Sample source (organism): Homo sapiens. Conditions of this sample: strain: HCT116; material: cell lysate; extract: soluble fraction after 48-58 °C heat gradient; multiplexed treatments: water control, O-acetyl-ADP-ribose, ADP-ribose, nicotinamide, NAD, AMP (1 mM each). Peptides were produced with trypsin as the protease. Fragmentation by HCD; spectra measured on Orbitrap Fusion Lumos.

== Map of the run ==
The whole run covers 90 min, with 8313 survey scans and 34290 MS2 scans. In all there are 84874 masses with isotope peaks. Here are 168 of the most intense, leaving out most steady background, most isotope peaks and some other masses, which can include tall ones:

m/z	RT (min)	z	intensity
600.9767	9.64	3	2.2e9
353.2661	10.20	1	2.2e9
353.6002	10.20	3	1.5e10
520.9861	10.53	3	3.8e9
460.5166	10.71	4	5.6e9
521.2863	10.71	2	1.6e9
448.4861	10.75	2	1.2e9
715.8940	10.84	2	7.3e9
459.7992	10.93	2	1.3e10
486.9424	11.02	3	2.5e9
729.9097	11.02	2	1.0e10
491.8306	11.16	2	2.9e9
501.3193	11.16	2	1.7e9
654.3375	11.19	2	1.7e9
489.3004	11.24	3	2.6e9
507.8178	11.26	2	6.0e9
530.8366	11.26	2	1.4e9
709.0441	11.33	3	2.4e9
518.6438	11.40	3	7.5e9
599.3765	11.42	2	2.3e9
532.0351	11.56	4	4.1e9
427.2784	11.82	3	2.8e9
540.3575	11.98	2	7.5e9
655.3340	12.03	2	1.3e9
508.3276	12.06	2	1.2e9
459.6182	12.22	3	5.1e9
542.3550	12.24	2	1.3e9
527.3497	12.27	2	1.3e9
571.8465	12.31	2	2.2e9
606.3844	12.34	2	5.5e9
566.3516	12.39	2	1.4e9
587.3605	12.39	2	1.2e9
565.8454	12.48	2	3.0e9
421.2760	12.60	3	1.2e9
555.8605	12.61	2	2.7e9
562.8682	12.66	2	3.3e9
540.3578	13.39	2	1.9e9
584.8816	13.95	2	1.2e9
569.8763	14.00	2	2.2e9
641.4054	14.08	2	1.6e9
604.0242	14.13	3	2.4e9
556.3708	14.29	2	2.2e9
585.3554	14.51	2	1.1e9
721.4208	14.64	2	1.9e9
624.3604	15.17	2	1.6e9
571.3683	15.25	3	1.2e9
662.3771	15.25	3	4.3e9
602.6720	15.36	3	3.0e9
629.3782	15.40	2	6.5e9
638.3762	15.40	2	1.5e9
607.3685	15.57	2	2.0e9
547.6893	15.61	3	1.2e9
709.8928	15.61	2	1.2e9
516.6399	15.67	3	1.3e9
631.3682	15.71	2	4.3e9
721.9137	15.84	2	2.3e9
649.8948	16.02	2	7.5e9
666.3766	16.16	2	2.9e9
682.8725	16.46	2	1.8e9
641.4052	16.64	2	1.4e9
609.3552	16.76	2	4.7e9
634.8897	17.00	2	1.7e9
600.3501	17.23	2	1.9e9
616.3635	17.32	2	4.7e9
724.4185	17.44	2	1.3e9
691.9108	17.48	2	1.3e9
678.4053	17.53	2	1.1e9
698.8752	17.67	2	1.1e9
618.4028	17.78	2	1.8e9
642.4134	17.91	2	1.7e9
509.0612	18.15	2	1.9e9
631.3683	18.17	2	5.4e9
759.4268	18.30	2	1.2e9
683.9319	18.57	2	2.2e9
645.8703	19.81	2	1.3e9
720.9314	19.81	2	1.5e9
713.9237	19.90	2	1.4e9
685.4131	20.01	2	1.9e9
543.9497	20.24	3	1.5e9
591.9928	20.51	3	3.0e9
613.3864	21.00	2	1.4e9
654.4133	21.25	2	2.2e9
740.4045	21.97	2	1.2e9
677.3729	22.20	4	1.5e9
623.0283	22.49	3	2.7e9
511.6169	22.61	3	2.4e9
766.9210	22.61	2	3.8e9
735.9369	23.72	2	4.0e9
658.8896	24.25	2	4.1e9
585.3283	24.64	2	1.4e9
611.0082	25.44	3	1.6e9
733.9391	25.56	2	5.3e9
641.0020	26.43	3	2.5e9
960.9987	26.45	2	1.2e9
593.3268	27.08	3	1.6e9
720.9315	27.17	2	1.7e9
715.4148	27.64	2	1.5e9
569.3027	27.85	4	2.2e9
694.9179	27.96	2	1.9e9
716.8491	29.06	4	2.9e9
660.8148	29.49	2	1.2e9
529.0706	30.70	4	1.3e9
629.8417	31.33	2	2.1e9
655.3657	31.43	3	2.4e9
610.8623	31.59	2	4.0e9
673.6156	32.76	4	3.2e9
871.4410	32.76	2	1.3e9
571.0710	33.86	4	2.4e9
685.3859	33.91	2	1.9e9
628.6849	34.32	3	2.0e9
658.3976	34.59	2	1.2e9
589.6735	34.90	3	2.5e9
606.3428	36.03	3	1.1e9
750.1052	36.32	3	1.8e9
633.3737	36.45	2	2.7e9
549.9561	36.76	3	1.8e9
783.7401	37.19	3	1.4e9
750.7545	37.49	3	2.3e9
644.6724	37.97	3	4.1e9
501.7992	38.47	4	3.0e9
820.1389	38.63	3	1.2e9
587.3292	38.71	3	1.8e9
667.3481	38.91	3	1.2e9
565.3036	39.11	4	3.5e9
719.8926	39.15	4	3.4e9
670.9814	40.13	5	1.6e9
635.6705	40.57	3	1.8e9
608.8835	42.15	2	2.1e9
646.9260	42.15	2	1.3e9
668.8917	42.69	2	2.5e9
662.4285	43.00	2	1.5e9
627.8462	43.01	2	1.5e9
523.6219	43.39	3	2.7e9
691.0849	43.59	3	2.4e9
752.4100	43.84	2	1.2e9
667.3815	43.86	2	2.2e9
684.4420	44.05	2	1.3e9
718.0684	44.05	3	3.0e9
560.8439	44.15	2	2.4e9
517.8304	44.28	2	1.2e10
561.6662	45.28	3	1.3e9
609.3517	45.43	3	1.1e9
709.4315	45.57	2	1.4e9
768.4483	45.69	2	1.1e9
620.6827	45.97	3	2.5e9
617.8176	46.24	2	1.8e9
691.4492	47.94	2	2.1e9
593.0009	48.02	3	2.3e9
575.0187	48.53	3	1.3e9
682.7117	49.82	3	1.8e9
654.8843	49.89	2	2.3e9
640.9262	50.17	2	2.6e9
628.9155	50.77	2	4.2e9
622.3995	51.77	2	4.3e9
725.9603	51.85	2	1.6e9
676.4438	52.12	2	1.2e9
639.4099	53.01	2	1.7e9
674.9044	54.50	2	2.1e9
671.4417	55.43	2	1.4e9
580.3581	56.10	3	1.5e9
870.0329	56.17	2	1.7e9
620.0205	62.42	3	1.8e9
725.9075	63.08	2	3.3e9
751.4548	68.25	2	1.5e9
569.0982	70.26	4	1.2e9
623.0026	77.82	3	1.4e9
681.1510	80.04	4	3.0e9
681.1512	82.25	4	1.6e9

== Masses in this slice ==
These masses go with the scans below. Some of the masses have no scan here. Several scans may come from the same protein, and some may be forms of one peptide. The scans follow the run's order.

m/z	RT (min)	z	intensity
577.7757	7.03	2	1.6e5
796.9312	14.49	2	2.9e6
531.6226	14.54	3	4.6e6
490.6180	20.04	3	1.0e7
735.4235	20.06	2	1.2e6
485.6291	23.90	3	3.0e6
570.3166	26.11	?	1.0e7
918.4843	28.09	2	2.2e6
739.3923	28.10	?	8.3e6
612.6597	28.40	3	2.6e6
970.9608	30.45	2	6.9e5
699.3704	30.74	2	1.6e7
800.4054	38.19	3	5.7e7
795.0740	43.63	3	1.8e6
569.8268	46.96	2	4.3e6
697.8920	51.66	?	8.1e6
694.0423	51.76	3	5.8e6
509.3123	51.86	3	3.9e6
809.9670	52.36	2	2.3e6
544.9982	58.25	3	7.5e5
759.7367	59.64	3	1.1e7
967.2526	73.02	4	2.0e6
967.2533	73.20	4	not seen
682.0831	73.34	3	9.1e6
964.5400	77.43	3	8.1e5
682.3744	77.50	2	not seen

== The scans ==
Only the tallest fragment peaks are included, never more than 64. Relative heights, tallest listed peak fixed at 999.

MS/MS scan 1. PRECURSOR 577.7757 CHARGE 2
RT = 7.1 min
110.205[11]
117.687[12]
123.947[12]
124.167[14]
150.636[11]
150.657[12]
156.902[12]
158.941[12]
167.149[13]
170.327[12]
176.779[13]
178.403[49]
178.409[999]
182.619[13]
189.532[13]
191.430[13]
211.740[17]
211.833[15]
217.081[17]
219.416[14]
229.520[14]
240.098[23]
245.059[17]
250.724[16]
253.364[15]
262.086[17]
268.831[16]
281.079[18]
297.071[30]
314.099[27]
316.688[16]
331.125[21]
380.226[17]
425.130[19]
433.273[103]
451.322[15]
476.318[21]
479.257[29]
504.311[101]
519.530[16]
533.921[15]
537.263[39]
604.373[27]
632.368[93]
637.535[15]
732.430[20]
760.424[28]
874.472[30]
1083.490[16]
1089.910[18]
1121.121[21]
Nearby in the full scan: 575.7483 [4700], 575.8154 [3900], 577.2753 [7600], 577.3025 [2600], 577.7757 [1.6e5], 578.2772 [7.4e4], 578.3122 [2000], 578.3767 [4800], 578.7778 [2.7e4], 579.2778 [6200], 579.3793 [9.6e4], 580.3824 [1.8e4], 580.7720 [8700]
Proposed sequence: [+304.2071]-QAQQNM[+15.9949]D (confidence 0.98)
Source protein: G1/S-specific cyclin-D1 (CCND1, P24385)
Ions assigned: {"y2": 281.079, "b1": 433.273, "b2": 504.311, "b3": 632.368, "b4": 760.424, "b5": 874.472, "y2-CH4SO": 217.081, "y3-CH4SO": 331.125, "a2": 476.318, "a3": 604.373, "a4": 732.430}

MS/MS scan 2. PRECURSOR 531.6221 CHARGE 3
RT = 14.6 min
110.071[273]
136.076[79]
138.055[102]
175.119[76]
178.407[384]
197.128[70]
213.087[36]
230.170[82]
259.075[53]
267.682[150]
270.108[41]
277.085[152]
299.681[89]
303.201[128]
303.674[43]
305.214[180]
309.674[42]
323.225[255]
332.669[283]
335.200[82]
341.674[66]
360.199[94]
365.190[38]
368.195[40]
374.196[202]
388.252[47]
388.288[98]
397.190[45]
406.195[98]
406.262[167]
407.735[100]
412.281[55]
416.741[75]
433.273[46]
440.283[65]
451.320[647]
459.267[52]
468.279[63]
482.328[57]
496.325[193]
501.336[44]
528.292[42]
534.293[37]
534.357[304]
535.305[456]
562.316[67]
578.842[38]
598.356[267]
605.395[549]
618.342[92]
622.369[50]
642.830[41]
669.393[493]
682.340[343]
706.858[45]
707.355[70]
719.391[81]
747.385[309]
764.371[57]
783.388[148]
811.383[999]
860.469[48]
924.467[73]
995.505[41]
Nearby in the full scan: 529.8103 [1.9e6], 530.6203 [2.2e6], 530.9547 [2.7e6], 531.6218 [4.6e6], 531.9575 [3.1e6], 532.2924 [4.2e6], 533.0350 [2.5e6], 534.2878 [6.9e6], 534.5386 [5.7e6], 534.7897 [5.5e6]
Proposed sequence: [+304.2071]-TEM[+15.9949]EIAM[+15.9949]K[+304.2071] (confidence 0.99)
Source protein: RUN and FYVE domain-containing protein 1 (RUFY1, Q96T51)
Ions assigned: {"y1": 451.320, "y2": 598.356, "y2 2+": 299.681, "y3": 669.393, "y3 2+": 335.200, "b1": 406.262, "b2": 535.305, "b3": 682.340, "b4": 811.383, "b5": 924.467, "b6": 995.505, "y2-CH4SO": 534.357, "y2-CH4SO 2+": 267.682, "y3-CH4SO": 605.395, "y3-CH4SO 2+": 303.201, "b3-CH4SO": 618.342, "b4-CH4SO": 747.385, "b5-CH4SO": 860.469, "a4": 783.388, "whole tag": 305.214}

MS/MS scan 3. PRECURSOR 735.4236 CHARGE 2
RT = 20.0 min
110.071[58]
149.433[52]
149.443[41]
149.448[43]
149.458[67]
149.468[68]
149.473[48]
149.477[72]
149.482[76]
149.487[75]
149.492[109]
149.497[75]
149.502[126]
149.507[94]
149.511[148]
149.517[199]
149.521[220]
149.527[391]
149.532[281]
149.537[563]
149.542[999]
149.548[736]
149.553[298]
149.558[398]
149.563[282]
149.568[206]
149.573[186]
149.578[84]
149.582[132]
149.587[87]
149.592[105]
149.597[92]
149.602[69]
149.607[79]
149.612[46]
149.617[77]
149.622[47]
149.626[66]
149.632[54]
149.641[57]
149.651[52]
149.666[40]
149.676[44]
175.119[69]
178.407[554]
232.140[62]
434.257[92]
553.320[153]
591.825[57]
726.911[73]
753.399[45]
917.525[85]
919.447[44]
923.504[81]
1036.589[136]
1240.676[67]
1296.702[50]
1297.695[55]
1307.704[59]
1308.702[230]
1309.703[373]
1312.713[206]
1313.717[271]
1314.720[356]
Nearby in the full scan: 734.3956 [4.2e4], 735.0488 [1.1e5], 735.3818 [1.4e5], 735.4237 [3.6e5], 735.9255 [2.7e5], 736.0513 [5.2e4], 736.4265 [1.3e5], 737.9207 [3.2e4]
Proposed sequence: [+304.2071]-ELGLAEHQLR (confidence 0.90)
Source protein: Integrator complex subunit 11 (INTS11, Q5TA45)
Ions assigned: {"y1": 175.119, "y4": 553.320, "y6": 753.399, "y8": 923.504, "y9": 1036.589, "b1": 434.257, "b6": 917.525, "b8 2+": 591.825, "prec-NH3 2+": 726.911, "imm H": 110.071}

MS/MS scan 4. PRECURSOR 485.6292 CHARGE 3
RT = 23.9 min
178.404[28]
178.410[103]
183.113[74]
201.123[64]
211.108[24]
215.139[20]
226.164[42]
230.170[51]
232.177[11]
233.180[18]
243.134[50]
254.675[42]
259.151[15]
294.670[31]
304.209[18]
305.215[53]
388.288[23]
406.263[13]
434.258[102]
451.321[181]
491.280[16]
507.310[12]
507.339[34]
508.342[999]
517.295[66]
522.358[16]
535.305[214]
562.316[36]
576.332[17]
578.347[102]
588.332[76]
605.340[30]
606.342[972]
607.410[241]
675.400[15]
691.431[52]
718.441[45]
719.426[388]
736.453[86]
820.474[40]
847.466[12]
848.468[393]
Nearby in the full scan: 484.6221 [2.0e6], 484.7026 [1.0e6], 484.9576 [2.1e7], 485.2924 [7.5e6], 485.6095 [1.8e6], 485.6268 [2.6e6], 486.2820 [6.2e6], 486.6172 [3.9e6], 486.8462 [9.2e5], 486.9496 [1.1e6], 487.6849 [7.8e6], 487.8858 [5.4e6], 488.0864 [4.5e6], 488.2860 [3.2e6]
Proposed sequence: [+304.2071]-ETAIEVGK[+304.2071] (confidence 0.99)
Source protein: Centrosomal protein POC5 (POC5, Q8NA72)
Ions assigned: {"y1": 451.321, "y1 2+": 226.164, "y2": 508.342, "y2 2+": 254.675, "y3": 607.410, "y3 2+": 304.209, "y4": 736.453, "b1": 434.258, "b2": 535.305, "b3": 606.342, "b4": 719.426, "b5": 848.468, "y4-H2O": 718.441, "b2-H2O": 517.295, "b3-H2O": 588.332, "a1": 406.263, "a2": 507.310, "a3": 578.347, "a4": 691.431, "a5": 820.474, "internal-IE-CO": 215.139, "internal-IE": 243.134, "whole tag": 305.215}

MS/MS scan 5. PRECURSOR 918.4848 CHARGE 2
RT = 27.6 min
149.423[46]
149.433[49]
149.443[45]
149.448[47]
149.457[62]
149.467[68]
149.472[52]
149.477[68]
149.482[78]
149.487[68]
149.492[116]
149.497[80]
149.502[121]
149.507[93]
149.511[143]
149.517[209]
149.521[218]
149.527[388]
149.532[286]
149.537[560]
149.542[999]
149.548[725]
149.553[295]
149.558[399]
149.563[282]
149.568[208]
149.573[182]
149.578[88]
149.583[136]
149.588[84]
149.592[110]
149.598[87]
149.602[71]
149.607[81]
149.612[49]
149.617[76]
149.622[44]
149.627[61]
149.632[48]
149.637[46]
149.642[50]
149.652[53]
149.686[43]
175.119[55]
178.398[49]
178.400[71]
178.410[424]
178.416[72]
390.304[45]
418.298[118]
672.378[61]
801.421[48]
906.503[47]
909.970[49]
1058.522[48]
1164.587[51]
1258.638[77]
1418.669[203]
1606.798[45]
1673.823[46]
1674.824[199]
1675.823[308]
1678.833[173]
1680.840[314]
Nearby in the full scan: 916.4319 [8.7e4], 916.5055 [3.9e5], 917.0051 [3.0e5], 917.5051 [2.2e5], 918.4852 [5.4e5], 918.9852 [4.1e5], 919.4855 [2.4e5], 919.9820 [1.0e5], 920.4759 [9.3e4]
Proposed sequence: [+304.2071]-IC[+57.0215]SLQEEQQQLR (confidence 0.90)
Source protein: RUN and FYVE domain-containing protein 1 (RUFY1, Q96T51)
Ions assigned: {"y1": 175.119, "y5": 672.378, "y6": 801.421, "y8": 1058.522, "y10": 1258.638, "y11": 1418.669, "b1": 418.298, "b5": 906.503, "b7": 1164.587, "a1": 390.304, "prec-NH3 2+": 909.970}

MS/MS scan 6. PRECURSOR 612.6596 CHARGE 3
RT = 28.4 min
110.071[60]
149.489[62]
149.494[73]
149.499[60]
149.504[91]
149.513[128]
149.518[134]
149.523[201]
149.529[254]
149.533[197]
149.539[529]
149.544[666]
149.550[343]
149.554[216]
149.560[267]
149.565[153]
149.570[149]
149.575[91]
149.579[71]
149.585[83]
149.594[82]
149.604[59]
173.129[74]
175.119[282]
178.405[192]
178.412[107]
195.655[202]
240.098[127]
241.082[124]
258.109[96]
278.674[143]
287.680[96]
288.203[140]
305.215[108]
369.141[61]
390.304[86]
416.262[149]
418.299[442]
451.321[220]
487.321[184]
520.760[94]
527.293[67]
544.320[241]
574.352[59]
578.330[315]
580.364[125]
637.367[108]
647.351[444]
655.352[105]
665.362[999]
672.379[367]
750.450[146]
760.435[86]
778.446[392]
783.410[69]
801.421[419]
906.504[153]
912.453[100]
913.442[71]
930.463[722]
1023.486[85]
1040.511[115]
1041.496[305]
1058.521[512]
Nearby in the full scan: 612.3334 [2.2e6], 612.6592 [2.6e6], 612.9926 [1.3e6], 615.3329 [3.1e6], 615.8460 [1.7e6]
Same neutral mass as scan 5, in a different charge state. Recurring here: that scan's b1, b5, y1, y5, y6 and y8.
Proposed sequence: [+304.2071]-IC[+57.0215]SLQEEQQQLR (confidence 0.99)
Source protein: RUN and FYVE domain-containing protein 1 (RUFY1, Q96T51)
Ions assigned: {"y1": 175.119, "y2": 288.203, "y3": 416.262, "y4": 544.320, "y5": 672.379, "y6": 801.421, "y7": 930.463, "y8": 1058.521, "b1": 418.299, "b2": 578.330, "b3": 665.362, "b4": 778.446, "b5": 906.504, "y4-NH3": 527.293, "y5-NH3": 655.352, "y6-H2O": 783.410, "y7-H2O": 912.453, "y7-NH3": 913.442, "y8-H2O": 1040.511, "y8-NH3": 1041.496, "y8-H2O 2+": 520.760, "b3-H2O": 647.351, "b4-H2O": 760.435, "a1": 390.304, "a3": 637.367, "a4": 750.450, "internal-QE-H2O": 240.098, "internal-QE": 258.109, "whole tag": 305.215}

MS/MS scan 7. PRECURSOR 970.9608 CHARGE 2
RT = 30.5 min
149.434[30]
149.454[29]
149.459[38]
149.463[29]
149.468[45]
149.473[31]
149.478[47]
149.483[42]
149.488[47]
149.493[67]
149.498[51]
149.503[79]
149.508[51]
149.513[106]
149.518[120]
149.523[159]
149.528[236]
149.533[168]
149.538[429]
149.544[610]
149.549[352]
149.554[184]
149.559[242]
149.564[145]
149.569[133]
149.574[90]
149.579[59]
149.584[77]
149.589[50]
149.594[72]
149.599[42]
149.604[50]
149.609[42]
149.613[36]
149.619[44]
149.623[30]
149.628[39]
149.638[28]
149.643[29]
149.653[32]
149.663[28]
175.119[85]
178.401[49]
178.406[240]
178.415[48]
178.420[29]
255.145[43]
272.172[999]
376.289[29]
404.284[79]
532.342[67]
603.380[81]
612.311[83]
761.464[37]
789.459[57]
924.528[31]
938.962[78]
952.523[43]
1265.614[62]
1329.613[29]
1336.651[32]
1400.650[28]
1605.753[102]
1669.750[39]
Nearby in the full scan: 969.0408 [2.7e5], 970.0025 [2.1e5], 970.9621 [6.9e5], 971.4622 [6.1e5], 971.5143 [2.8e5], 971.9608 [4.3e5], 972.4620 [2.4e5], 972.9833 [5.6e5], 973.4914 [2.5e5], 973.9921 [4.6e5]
Proposed sequence: [+304.2071]-VQAWYM[+15.9949]DDAPGDPR (confidence 0.99)
Source protein: Acireductone dioxygenase (ADI1, Q9BV57)
Ions assigned: {"y1": 175.119, "y2": 272.172, "y6": 612.311, "b1": 404.284, "b2": 532.342, "b3": 603.380, "b4": 789.459, "b5": 952.523, "b8": 1329.613, "b9": 1400.650, "b12": 1669.750, "y2-NH3": 255.145, "b8-CH4SO": 1265.614, "b9-CH4SO": 1336.651, "b12-CH4SO": 1605.753, "a1": 376.289, "a4": 761.464, "a5": 924.528, "prec-CH4SO 2+": 938.962}

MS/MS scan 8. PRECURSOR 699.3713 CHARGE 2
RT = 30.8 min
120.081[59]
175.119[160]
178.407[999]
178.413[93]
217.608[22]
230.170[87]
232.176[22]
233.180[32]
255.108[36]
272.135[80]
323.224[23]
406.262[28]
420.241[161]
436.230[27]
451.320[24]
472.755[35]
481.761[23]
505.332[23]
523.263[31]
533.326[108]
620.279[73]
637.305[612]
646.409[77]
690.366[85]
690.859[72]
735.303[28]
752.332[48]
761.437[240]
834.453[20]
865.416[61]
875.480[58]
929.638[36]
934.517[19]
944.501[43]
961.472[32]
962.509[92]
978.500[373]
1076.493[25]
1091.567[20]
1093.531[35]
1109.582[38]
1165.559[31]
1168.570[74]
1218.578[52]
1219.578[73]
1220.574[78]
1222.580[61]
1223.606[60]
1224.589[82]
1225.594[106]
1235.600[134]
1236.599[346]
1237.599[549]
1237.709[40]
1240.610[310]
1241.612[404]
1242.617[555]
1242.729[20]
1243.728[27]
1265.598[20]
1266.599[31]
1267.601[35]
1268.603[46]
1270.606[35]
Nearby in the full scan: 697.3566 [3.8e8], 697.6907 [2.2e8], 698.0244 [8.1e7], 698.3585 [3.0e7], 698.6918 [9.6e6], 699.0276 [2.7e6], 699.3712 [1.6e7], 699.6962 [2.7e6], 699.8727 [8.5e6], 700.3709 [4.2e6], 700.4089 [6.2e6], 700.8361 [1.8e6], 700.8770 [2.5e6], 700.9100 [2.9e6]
Proposed sequence: [+304.2071]-DLIDNSFNR (confidence 0.99)
Source protein: pre-rRNA 2'-O-ribose RNA methyltransferase FTSJ3 (FTSJ3, Q8IY81)
Ions assigned: {"y1": 175.119, "y3": 436.230, "y4": 523.263, "y5": 637.305, "y6": 752.332, "y7": 865.416, "y8": 978.500, "b1": 420.241, "b2": 533.326, "b3": 646.409, "b4": 761.437, "b5": 875.480, "b6": 962.509, "b7": 1109.582, "y2-NH3": 272.135, "y5-NH3": 620.279, "y6-NH3": 735.303, "y8-NH3": 961.472, "b6-H2O": 944.501, "b7-H2O": 1091.567, "a2": 505.332, "a6": 934.517, "prec-H2O 2+": 690.366, "prec-NH3 2+": 690.859, "imm F": 120.081}

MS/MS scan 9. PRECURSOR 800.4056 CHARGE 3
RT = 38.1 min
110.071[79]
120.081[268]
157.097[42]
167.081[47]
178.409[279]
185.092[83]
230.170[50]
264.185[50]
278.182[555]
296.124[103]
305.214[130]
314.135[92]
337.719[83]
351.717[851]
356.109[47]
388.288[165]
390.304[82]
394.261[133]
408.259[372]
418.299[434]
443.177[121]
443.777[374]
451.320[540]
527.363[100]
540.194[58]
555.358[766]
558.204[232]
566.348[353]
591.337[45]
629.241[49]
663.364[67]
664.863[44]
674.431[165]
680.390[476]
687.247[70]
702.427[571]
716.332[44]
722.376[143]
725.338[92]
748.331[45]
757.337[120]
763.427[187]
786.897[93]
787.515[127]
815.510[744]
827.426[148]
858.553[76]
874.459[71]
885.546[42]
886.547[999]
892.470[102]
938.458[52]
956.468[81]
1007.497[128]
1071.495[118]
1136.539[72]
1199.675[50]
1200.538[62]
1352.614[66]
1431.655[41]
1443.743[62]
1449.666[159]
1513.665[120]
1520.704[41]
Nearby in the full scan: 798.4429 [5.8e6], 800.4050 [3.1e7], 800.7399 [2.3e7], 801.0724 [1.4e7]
Proposed sequence: [+304.2071]-LHFLAPSEEDEM[+15.9949]NDK[+304.2071] (confidence 0.99)
Source protein: Prolyl 3-hydroxylase OGFOD1 (OGFOD1, Q8N543)
Ions assigned: {"y1": 451.320, "y2": 566.348, "y3": 680.390, "y4": 827.426, "y5": 956.468, "y6": 1071.495, "y7": 1200.538, "y10": 1513.665, "y10 2+": 757.337, "b1": 418.299, "b2": 555.358, "b2 2+": 278.182, "b3": 702.427, "b3 2+": 351.717, "b4": 815.510, "b4 2+": 408.259, "b5": 886.547, "b5 2+": 443.777, "b8": 1199.675, "b9 2+": 664.863, "b10": 1443.743, "b10 2+": 722.376, "b11 2+": 786.897, "y3-NH3": 663.364, "y4-CH4SO": 763.427, "y5-CH4SO": 892.470, "y5-H2O": 938.458, "y6-CH4SO": 1007.497, "y7-CH4SO": 1136.539, "y9-CH4SO": 1352.614, "y10-CH4SO": 1449.666, "y10-CH4SO 2+": 725.338, "y10-H2O 2+": 748.331, "y11-CH4SO": 1520.704, "b8-H2O 2+": 591.337, "a1": 390.304, "a2": 527.363, "a3": 674.431, "a4": 787.515, "a5": 858.553, "internal-PS-CO": 157.097, "internal-PS-H2O": 167.081, "internal-PS": 185.092, "internal-PSE-H2O": 296.124, "internal-PSE": 314.135, "internal-PSEE": 443.177, "internal-PSEED": 558.204, "internal-PSEEDE": 687.247, "imm H": 110.071, "imm F": 120.081, "whole tag": 305.214}

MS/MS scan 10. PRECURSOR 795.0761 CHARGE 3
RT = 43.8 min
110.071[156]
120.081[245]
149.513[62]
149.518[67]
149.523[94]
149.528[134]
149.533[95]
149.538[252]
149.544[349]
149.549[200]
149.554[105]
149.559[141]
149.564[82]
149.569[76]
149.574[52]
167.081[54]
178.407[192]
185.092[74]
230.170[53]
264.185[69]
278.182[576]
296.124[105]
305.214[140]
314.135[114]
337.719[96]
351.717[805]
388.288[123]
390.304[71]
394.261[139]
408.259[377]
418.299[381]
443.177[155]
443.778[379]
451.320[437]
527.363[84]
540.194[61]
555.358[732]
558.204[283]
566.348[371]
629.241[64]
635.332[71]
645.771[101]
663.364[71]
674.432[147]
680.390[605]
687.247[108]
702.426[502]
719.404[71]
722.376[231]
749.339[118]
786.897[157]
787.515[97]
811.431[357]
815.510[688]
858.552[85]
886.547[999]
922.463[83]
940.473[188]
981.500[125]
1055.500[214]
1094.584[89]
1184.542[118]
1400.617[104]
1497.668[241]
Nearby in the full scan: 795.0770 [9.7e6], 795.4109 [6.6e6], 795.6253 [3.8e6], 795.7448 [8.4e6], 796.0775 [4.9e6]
Relative to scan 9, the neutral mass is about 15.99 Da lighter. Shared peaks include scan 9's b4 2+, b5, b5 2+, b10 2+, b11 2+, y1, y2 and y3. Moved by the same mass: scan 9's y4 to 811.431, y5 to 940.473, y6 to 1055.500, y7 to 1184.542, y10 to 1497.668.
Proposed sequence: [+304.2071]-LHFLAPSEEDEMNDK[+304.2071] (confidence 0.99)
Source protein: Prolyl 3-hydroxylase OGFOD1 (OGFOD1, Q8N543)
Ions assigned: {"y1": 451.320, "y2": 566.348, "y3": 680.390, "y4": 811.431, "y5": 940.473, "y6": 1055.500, "y7": 1184.542, "y9": 1400.617, "y10": 1497.668, "y10 2+": 749.339, "b1": 418.299, "b2": 555.358, "b2 2+": 278.182, "b3": 702.426, "b3 2+": 351.717, "b4": 815.510, "b4 2+": 408.259, "b5": 886.547, "b5 2+": 443.778, "b10 2+": 722.376, "b11 2+": 786.897, "y3-NH3": 663.364, "y5-H2O": 922.463, "a1": 390.304, "a2": 527.363, "a3": 674.432, "a4": 787.515, "a5": 858.552, "internal-PS-H2O": 167.081, "internal-PS": 185.092, "internal-PSE-H2O": 296.124, "internal-PSE": 314.135, "internal-PSEE": 443.177, "internal-PSEED": 558.204, "internal-PSEEDE": 687.247, "imm H": 110.071, "imm F": 120.081, "whole tag": 305.214}

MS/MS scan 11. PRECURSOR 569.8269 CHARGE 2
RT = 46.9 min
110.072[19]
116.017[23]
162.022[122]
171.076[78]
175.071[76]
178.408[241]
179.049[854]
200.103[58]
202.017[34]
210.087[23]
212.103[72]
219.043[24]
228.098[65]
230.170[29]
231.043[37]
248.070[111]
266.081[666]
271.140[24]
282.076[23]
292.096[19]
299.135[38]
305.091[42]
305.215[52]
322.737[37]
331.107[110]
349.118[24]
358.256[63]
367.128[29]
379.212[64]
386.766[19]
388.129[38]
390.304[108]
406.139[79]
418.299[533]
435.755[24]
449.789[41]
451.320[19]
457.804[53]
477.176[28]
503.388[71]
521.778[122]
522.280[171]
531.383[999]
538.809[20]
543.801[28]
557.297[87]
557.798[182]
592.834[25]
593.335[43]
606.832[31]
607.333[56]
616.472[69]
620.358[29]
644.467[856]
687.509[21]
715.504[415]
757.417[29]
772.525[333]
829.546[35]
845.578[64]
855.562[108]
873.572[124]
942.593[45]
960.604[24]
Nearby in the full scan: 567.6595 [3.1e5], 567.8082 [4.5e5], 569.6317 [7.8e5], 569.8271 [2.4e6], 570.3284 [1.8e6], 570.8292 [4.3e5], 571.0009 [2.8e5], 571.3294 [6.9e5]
Proposed sequence: [+304.2071]-LIIAGTSC[+57.0215] (confidence 0.99)
Source protein: Serine hydroxymethyltransferase, cytosolic (SHMT1, P34896)
Ions assigned: {"y1": 179.049, "y2": 266.081, "y3": 367.128, "b1": 418.299, "b2": 531.383, "b3": 644.467, "b4": 715.504, "b5": 772.525, "b6": 873.572, "b7": 960.604, "y2-H2O": 248.070, "y3-H2O": 349.118, "y4-H2O": 406.139, "y5-H2O": 477.176, "b6-H2O": 855.562, "b7-H2O": 942.593, "a1": 390.304, "a2": 503.388, "a3": 616.472, "a4": 687.509, "a6": 845.578, "whole tag": 305.215}

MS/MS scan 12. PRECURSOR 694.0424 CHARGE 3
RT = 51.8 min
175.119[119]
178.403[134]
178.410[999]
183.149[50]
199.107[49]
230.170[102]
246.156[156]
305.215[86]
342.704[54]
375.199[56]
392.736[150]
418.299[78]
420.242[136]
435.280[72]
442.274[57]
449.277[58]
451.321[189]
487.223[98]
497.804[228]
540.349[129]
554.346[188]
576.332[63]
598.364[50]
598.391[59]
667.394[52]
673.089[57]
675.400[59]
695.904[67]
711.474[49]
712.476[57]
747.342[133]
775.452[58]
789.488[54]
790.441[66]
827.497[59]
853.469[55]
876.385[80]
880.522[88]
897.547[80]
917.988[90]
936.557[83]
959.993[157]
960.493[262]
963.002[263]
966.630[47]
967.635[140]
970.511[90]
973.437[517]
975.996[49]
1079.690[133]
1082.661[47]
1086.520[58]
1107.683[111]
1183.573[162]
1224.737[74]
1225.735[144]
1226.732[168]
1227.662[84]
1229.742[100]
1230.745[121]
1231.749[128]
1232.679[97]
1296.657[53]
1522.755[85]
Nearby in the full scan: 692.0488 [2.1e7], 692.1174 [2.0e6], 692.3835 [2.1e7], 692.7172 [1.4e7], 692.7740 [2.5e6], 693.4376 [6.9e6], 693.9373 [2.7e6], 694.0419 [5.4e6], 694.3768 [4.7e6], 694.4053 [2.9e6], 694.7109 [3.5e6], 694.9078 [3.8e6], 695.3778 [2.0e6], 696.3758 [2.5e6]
Proposed sequence: [+304.2071]-PRPELPLPEGWEEAR (confidence 0.99)
Source protein: Protein KIBRA (WWC1, Q8IX03)
Ions assigned: {"y1": 175.119, "y2": 246.156, "y3": 375.199, "y6": 747.342, "y7": 876.385, "y8": 973.437, "y8 2+": 487.223, "y9": 1086.520, "y10": 1183.573, "y11": 1296.657, "y13": 1522.755, "b4 2+": 392.736, "b5": 897.547, "b5 2+": 449.277, "b6 2+": 497.804, "b7": 1107.683, "b7 2+": 554.346, "b9 2+": 667.394, "b10 2+": 695.904, "b12 2+": 853.469, "b13 2+": 917.988, "b5-NH3": 880.522, "a7": 1079.690, "whole tag": 305.215}
Apparently also in the isolation window: [+304.2071]-DGVVLFK[+304.2071] (2+, m/z 693.44): y1 451.321, b3 576.332, y2 598.391, b4 675.400, y3 711.474, y6 966.630

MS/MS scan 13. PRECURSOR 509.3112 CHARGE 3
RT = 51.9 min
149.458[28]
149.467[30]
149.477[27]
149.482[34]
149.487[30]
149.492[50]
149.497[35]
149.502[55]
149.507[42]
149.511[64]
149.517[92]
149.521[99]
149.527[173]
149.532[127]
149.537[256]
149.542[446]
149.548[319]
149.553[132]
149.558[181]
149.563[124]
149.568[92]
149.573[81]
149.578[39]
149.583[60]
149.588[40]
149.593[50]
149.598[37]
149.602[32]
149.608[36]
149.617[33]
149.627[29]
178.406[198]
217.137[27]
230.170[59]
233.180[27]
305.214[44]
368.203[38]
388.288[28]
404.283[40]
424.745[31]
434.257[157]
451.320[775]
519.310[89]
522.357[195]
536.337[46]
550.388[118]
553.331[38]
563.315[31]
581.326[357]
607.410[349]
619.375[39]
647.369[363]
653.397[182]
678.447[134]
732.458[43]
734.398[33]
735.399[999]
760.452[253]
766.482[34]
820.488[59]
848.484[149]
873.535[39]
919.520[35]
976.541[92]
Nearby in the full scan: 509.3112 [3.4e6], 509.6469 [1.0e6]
Proposed sequence: [+304.2071]-EFPGLAGVK[+304.2071] (confidence 0.99)
Source protein: Thioredoxin domain-containing protein 5 (TXNDC5, Q8NBS9)
Ions assigned: {"y1": 451.320, "y2": 550.388, "y3": 607.410, "y4": 678.447, "b1": 434.257, "b2": 581.326, "b4": 735.399, "b5": 848.484, "b6": 919.520, "b7": 976.541, "b2-H2O": 563.315, "a2": 553.331, "a5": 820.488, "whole tag": 305.214}

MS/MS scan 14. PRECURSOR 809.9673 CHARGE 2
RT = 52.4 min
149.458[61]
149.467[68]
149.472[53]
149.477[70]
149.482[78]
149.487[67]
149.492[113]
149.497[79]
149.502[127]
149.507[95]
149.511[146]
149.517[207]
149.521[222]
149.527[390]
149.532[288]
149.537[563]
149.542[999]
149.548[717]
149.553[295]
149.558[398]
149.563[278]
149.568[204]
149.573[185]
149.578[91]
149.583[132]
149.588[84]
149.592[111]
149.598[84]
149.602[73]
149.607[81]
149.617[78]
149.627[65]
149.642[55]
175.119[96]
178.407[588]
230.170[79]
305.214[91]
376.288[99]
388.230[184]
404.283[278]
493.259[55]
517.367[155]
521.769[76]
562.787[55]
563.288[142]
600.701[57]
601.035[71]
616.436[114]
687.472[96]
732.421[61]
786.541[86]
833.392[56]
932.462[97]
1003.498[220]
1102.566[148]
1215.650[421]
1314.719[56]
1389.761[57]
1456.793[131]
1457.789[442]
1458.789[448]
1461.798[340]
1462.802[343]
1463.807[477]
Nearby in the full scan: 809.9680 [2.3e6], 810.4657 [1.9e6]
Proposed sequence: [+304.2071]-VLVAVC[+57.0215]GVEGGVR (confidence 0.99)
Source protein: Protein FAM185A (FAM185A, Q8N0U4)
Ions assigned: {"y1": 175.119, "y4": 388.230, "y8": 833.392, "y9": 932.462, "y10": 1003.498, "y11": 1102.566, "y12": 1215.650, "b1": 404.283, "b2": 517.367, "b3": 616.436, "b4": 687.472, "b5": 786.541, "a1": 376.288, "whole tag": 305.214}

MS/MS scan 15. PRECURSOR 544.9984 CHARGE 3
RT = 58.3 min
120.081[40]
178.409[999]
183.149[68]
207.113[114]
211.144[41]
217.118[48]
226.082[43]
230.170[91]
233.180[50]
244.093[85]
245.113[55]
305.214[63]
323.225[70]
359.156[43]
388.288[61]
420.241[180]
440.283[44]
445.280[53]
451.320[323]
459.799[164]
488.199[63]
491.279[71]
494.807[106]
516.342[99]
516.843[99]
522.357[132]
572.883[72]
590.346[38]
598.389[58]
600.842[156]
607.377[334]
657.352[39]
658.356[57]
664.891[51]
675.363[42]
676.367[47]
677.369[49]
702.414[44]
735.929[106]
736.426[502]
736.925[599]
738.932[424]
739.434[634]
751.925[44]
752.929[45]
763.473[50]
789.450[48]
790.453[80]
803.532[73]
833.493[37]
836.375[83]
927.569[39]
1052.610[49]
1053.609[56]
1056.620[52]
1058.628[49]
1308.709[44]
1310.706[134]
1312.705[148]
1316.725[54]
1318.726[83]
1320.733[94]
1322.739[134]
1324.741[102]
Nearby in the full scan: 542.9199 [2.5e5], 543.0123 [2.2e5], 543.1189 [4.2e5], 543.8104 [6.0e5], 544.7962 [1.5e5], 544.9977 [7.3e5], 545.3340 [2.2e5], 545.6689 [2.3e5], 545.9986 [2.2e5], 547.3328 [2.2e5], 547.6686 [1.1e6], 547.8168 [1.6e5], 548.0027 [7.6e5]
Proposed sequence: none found

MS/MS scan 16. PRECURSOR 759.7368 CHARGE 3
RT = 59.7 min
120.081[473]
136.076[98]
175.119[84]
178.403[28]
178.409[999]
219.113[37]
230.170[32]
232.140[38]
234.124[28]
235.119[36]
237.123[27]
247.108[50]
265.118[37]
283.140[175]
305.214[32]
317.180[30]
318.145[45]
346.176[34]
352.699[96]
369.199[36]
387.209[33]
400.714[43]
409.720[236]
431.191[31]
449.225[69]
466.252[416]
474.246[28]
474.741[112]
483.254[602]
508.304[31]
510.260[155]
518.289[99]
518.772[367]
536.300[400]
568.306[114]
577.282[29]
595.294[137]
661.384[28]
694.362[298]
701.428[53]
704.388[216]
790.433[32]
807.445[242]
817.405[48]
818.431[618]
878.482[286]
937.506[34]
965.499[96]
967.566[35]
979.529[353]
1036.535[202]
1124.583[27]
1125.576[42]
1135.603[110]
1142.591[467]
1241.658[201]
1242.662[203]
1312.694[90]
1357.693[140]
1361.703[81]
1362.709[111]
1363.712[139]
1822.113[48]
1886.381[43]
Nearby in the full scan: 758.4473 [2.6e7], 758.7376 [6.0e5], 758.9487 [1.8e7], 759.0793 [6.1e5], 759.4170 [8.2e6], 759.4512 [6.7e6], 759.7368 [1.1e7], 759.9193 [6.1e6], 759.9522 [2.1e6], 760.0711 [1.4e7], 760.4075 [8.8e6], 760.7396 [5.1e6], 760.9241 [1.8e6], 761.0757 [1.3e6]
Proposed sequence: [+304.2071]-SGSPANFAVYTALVEPHGR (confidence 0.99)
Source protein: Serine hydroxymethyltransferase, cytosolic (SHMT1, P34896)
Ions assigned: {"y1": 175.119, "y2": 232.140, "y3": 369.199, "y4": 466.252, "y5": 595.294, "y6": 694.362, "y7": 807.445, "y8": 878.482, "y9": 979.529, "y10": 1142.591, "y11": 1241.658, "y12": 1312.694, "b3": 536.300, "b5": 704.388, "b6": 818.431, "b7": 965.499, "b8": 1036.535, "b9": 1135.603, "y4-NH3": 449.225, "y5-H2O": 577.282, "y10-H2O": 1124.583, "y10-NH3": 1125.576, "b3-H2O": 518.289, "a3": 508.304, "a6": 790.433, "a7": 937.506, "internal-FA": 219.113, "internal-PH": 235.119, "internal-YT-CO": 237.123, "internal-YT-H2O": 247.108, "internal-YT": 265.118, "internal-PAN": 283.140, "imm F": 120.081, "imm Y": 136.076, "whole tag": 305.214, "y11 13C": 1242.662}

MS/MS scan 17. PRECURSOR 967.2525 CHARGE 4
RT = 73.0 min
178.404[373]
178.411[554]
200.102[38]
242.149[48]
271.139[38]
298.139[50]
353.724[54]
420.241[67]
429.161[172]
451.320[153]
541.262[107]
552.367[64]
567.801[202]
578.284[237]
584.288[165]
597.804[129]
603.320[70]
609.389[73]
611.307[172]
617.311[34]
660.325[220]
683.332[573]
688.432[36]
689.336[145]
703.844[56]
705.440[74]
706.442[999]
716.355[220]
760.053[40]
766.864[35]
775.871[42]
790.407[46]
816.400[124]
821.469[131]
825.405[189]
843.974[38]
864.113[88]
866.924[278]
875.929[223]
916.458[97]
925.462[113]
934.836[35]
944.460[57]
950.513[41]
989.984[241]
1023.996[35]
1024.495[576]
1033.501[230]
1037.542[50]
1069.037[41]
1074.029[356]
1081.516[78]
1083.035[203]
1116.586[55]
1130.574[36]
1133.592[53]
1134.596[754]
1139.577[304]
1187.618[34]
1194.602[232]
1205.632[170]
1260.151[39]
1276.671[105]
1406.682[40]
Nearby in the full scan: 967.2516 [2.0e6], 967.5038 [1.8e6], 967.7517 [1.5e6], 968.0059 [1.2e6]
Proposed sequence: [+304.2071]-DHC[+57.0215]VQHLPDGSVTVESVLLQAAAPSEDPGTK[+304.2071] (confidence 0.99)
Source protein: Integrator complex subunit 11 (INTS11, Q5TA45)
Ions assigned: {"y1": 451.320, "y2": 552.367, "y3": 609.389, "y4": 706.442, "y4 2+": 353.724, "y5": 821.469, "y6": 950.513, "y7": 1037.542, "y8": 1134.596, "y8 2+": 567.801, "y9": 1205.632, "y9 2+": 603.320, "y10": 1276.671, "b1": 420.241, "b4": 816.400, "b5": 944.460, "b6": 1081.516, "b6 2+": 541.262, "b7": 1194.602, "b7 2+": 597.804, "b9": 1406.682, "b9 2+": 703.844, "b11 2+": 775.871, "b12 2+": 825.405, "b13 2+": 875.929, "b13 3+": 584.288, "b14 2+": 925.462, "b14 3+": 617.311, "b15 2+": 989.984, "b15 3+": 660.325, "b16 2+": 1033.501, "b16 3+": 689.336, "b17 2+": 1083.035, "b18 2+": 1139.577, "b18 3+": 760.053, "b20 2+": 1260.151, "b21 3+": 864.113, "y4-H2O": 688.432, "y8-H2O": 1116.586, "y9-H2O": 1187.618, "b11-H2O 2+": 766.864, "b13-H2O 2+": 866.924, "b14-H2O 2+": 916.458, "b16-H2O 2+": 1024.495, "b17-H2O 2+": 1074.029, "b18-H2O 2+": 1130.574, "internal-QA": 200.102, "internal-LQ": 242.149, "internal-QAA": 271.139, "internal-PSED": 429.161}

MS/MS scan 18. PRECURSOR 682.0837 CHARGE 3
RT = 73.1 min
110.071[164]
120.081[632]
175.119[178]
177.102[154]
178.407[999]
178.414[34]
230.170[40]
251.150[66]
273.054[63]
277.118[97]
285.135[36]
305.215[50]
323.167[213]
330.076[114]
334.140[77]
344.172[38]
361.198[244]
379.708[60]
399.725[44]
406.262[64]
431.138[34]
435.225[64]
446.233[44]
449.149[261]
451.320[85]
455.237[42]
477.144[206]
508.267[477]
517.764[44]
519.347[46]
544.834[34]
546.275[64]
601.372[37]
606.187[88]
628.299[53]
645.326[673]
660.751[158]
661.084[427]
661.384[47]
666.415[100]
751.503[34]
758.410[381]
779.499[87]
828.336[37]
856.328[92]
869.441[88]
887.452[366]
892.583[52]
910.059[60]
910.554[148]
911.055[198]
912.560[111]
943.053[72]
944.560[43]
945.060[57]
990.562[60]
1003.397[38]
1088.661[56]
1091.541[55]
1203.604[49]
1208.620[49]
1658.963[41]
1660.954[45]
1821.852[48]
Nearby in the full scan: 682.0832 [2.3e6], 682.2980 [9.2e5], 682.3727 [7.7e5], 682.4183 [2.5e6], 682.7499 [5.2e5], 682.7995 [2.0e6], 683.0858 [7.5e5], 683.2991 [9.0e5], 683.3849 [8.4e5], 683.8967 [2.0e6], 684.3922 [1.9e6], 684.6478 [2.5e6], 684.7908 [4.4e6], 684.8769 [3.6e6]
Proposed sequence: none found

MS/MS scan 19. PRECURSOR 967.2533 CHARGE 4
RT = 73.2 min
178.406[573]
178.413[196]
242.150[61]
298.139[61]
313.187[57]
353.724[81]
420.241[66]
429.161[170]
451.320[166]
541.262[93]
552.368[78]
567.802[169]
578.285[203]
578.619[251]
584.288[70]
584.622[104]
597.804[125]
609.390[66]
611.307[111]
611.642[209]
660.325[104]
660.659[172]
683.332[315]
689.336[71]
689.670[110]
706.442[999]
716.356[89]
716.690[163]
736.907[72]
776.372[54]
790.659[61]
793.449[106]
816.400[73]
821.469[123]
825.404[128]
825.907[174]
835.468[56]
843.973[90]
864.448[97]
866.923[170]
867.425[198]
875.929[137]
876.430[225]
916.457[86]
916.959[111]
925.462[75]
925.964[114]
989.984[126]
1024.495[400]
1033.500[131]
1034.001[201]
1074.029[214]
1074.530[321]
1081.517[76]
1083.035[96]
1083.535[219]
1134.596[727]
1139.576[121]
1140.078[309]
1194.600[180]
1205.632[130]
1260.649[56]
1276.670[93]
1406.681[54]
Same precursor as scan 17 and at about the same time. Shared peaks include that scan's y3, y4, y4 2+, y5, y8, y8 2+, y9 and y10.
Proposed sequence: [+304.2071]-DHC[+57.0215]VQHLPDGSVTVESVLLQAAAPSEDPGTK[+304.2071] (confidence 0.99)
Source protein: Integrator complex subunit 11 (INTS11, Q5TA45)
Ions assigned: {"y1": 451.320, "y2": 552.368, "y3": 609.390, "y4": 706.442, "y4 2+": 353.724, "y5": 821.469, "y8": 1134.596, "y8 2+": 567.802, "y9": 1205.632, "y10": 1276.670, "b1": 420.241, "b4": 816.400, "b6": 1081.517, "b6 2+": 541.262, "b7": 1194.600, "b7 2+": 597.804, "b9": 1406.681, "b12 2+": 825.404, "b13 2+": 875.929, "b13 3+": 584.288, "b14 2+": 925.462, "b15 2+": 989.984, "b15 3+": 660.325, "b16 2+": 1033.500, "b16 3+": 689.336, "b17 2+": 1083.035, "b18 2+": 1139.576, "b13-H2O 2+": 866.923, "b14-H2O 2+": 916.457, "b16-H2O 2+": 1024.495, "b17-H2O 2+": 1074.029, "b17-NH3 2+": 1074.530, "internal-LQ": 242.150, "internal-LQA": 313.187, "internal-PSED": 429.161, "b13 3+ 13C": 584.622, "b15 3+ 13C": 660.659, "b16 3+ 13C": 689.670, "b12 2+ 13C": 825.907, "b13-H2O 2+ 13C": 867.425, "b13 2+ 13C": 876.430, "b14-H2O 2+ 13C": 916.959, "b14 2+ 13C": 925.964, "b16 2+ 13C": 1034.001, "b17 2+ 13C": 1083.535, "b18 2+ 13C": 1140.078}

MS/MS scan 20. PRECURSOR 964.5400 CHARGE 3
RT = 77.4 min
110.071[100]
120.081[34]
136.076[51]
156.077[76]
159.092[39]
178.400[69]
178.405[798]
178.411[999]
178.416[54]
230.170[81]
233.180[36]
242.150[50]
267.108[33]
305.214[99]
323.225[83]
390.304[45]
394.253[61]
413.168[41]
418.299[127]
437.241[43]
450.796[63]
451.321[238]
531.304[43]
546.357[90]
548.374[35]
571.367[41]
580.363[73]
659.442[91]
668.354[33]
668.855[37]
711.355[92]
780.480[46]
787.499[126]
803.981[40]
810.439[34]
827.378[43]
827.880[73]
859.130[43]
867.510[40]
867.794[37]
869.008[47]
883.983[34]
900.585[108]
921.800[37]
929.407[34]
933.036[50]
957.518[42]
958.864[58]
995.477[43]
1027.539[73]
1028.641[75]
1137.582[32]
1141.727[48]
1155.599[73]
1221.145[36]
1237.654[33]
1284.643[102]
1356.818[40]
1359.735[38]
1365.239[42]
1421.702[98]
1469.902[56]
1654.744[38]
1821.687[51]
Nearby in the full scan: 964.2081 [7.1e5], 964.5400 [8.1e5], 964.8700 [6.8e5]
Proposed sequence: [+304.2071]-IGALQLQLSQLHEQC[+57.0215]SSLEK[+304.2071] as its M+1 isotope (confidence 0.99)
Source protein: RUN and FYVE domain-containing protein 1 (RUFY1, Q96T51)
Ions assigned: {"y1": 451.321, "y2": 580.363, "y4": 780.480, "y5": 867.510, "y6": 1027.539, "y7": 1155.599, "y8": 1284.643, "y9": 1421.702, "y9 2+": 711.355, "b1": 418.299, "b3": 546.357, "b4": 659.442, "b5": 787.499, "b6": 900.585, "b7": 1028.641, "b8": 1141.727, "b10": 1356.818, "b11": 1469.902, "b12 2+": 803.981, "y7-H2O": 1137.582, "a1": 390.304, "internal-GAL": 242.150, "imm H": 110.071, "whole tag": 305.214}

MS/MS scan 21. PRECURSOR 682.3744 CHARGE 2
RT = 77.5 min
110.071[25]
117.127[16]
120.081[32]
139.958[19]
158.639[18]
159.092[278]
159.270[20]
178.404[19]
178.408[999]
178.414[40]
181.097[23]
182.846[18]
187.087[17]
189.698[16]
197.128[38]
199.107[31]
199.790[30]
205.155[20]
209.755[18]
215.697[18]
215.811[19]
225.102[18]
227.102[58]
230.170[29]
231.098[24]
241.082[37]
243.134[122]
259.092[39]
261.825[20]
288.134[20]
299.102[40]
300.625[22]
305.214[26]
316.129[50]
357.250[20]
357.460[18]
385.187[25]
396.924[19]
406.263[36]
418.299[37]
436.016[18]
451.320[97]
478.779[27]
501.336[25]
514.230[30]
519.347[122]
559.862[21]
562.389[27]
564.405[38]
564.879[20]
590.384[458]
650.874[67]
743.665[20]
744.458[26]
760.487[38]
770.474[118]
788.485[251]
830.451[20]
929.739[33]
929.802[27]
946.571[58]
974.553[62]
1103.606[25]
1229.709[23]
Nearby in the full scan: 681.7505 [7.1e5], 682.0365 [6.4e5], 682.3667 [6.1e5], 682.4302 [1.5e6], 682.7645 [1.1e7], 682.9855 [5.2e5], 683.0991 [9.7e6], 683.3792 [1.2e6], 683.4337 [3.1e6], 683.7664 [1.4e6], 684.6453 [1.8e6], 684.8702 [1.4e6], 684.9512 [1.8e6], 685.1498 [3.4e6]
Proposed sequence: [+304.2071]-TLAPTWEEL (confidence 0.99)
Source protein: Thioredoxin domain-containing protein 5 (TXNDC5, Q8NBS9)
Ions assigned: {"b1": 406.263, "b2": 519.347, "b3": 590.384, "b5": 788.485, "b7": 1103.606, "y2-H2O": 243.134, "b2-H2O": 501.336, "b5-H2O": 770.474, "a3": 562.389, "a5": 760.487, "internal-PTW": 385.187, "internal-PTWE": 514.230, "imm W": 159.092, "whole tag": 305.214}

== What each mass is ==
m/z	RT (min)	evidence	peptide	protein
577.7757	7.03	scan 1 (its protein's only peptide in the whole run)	[+304.2071]-QAQQNM[+15.9949]D	CCND1 (rests on one peptide)
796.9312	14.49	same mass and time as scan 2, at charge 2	[+304.2071]-TEM[+15.9949]EIAM[+15.9949]K[+304.2071]	RUFY1
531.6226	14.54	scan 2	[+304.2071]-TEM[+15.9949]EIAM[+15.9949]K[+304.2071]	RUFY1
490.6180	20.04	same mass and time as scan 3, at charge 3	[+304.2071]-ELGLAEHQLR	INTS11
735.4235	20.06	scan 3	[+304.2071]-ELGLAEHQLR	INTS11
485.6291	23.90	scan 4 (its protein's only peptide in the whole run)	[+304.2071]-ETAIEVGK[+304.2071]	POC5 (rests on one peptide)
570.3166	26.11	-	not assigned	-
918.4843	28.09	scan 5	[+304.2071]-IC[+57.0215]SLQEEQQQLR	RUFY1
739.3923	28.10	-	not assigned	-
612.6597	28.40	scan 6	[+304.2071]-IC[+57.0215]SLQEEQQQLR	RUFY1
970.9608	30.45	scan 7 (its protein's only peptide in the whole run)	[+304.2071]-VQAWYM[+15.9949]DDAPGDPR	ADI1 (rests on one peptide)
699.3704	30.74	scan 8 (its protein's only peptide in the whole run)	[+304.2071]-DLIDNSFNR	FTSJ3 (rests on one peptide)
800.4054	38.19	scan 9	[+304.2071]-LHFLAPSEEDEM[+15.9949]NDK[+304.2071]	OGFOD1
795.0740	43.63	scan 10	[+304.2071]-LHFLAPSEEDEMNDK[+304.2071]	OGFOD1
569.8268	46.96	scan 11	[+304.2071]-LIIAGTSC[+57.0215]	SHMT1
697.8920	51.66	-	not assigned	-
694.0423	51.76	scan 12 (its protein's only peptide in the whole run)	[+304.2071]-PRPELPLPEGWEEAR	WWC1 (rests on one peptide)
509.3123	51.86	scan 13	[+304.2071]-EFPGLAGVK[+304.2071]	TXNDC5
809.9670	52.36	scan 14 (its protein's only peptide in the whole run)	[+304.2071]-VLVAVC[+57.0215]GVEGGVR	FAM185A (rests on one peptide)
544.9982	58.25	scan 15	not assigned	-
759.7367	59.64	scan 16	[+304.2071]-SGSPANFAVYTALVEPHGR	SHMT1
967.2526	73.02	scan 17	[+304.2071]-DHC[+57.0215]VQHLPDGSVTVESVLLQAAAPSEDPGTK[+304.2071]	INTS11
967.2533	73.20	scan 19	[+304.2071]-DHC[+57.0215]VQHLPDGSVTVESVLLQAAAPSEDPGTK[+304.2071]	INTS11
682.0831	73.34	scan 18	not assigned	-
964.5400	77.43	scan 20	[+304.2071]-IGALQLQLSQLHEQC[+57.0215]SSLEK[+304.2071] as its M+1 isotope	RUFY1
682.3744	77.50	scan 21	[+304.2071]-TLAPTWEEL	TXNDC5

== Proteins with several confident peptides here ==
- Scans 2, 5, 6 and 20: 3 peptides of RUN and FYVE domain-containing protein 1 (RUFY1, Q96T51). These scans cover residues 350-361, 429-436 and 530-549 of its 708 residues.
- Scans 3, 17 and 19: 2 peptides of Integrator complex subunit 11 (INTS11, Q5TA45). These scans cover residues 501-510 and 540-570 of its 600 residues.
- Scans 11 and 16: 2 peptides of Serine hydroxymethyltransferase, cytosolic (SHMT1, P34896). These scans cover residues 119-137 and 197-204 of its 483 residues.
- Scans 13 and 21: 2 peptides of Thioredoxin domain-containing protein 5 (TXNDC5, Q8NBS9). These scans cover residues 355-363 and 367-375 of its 432 residues.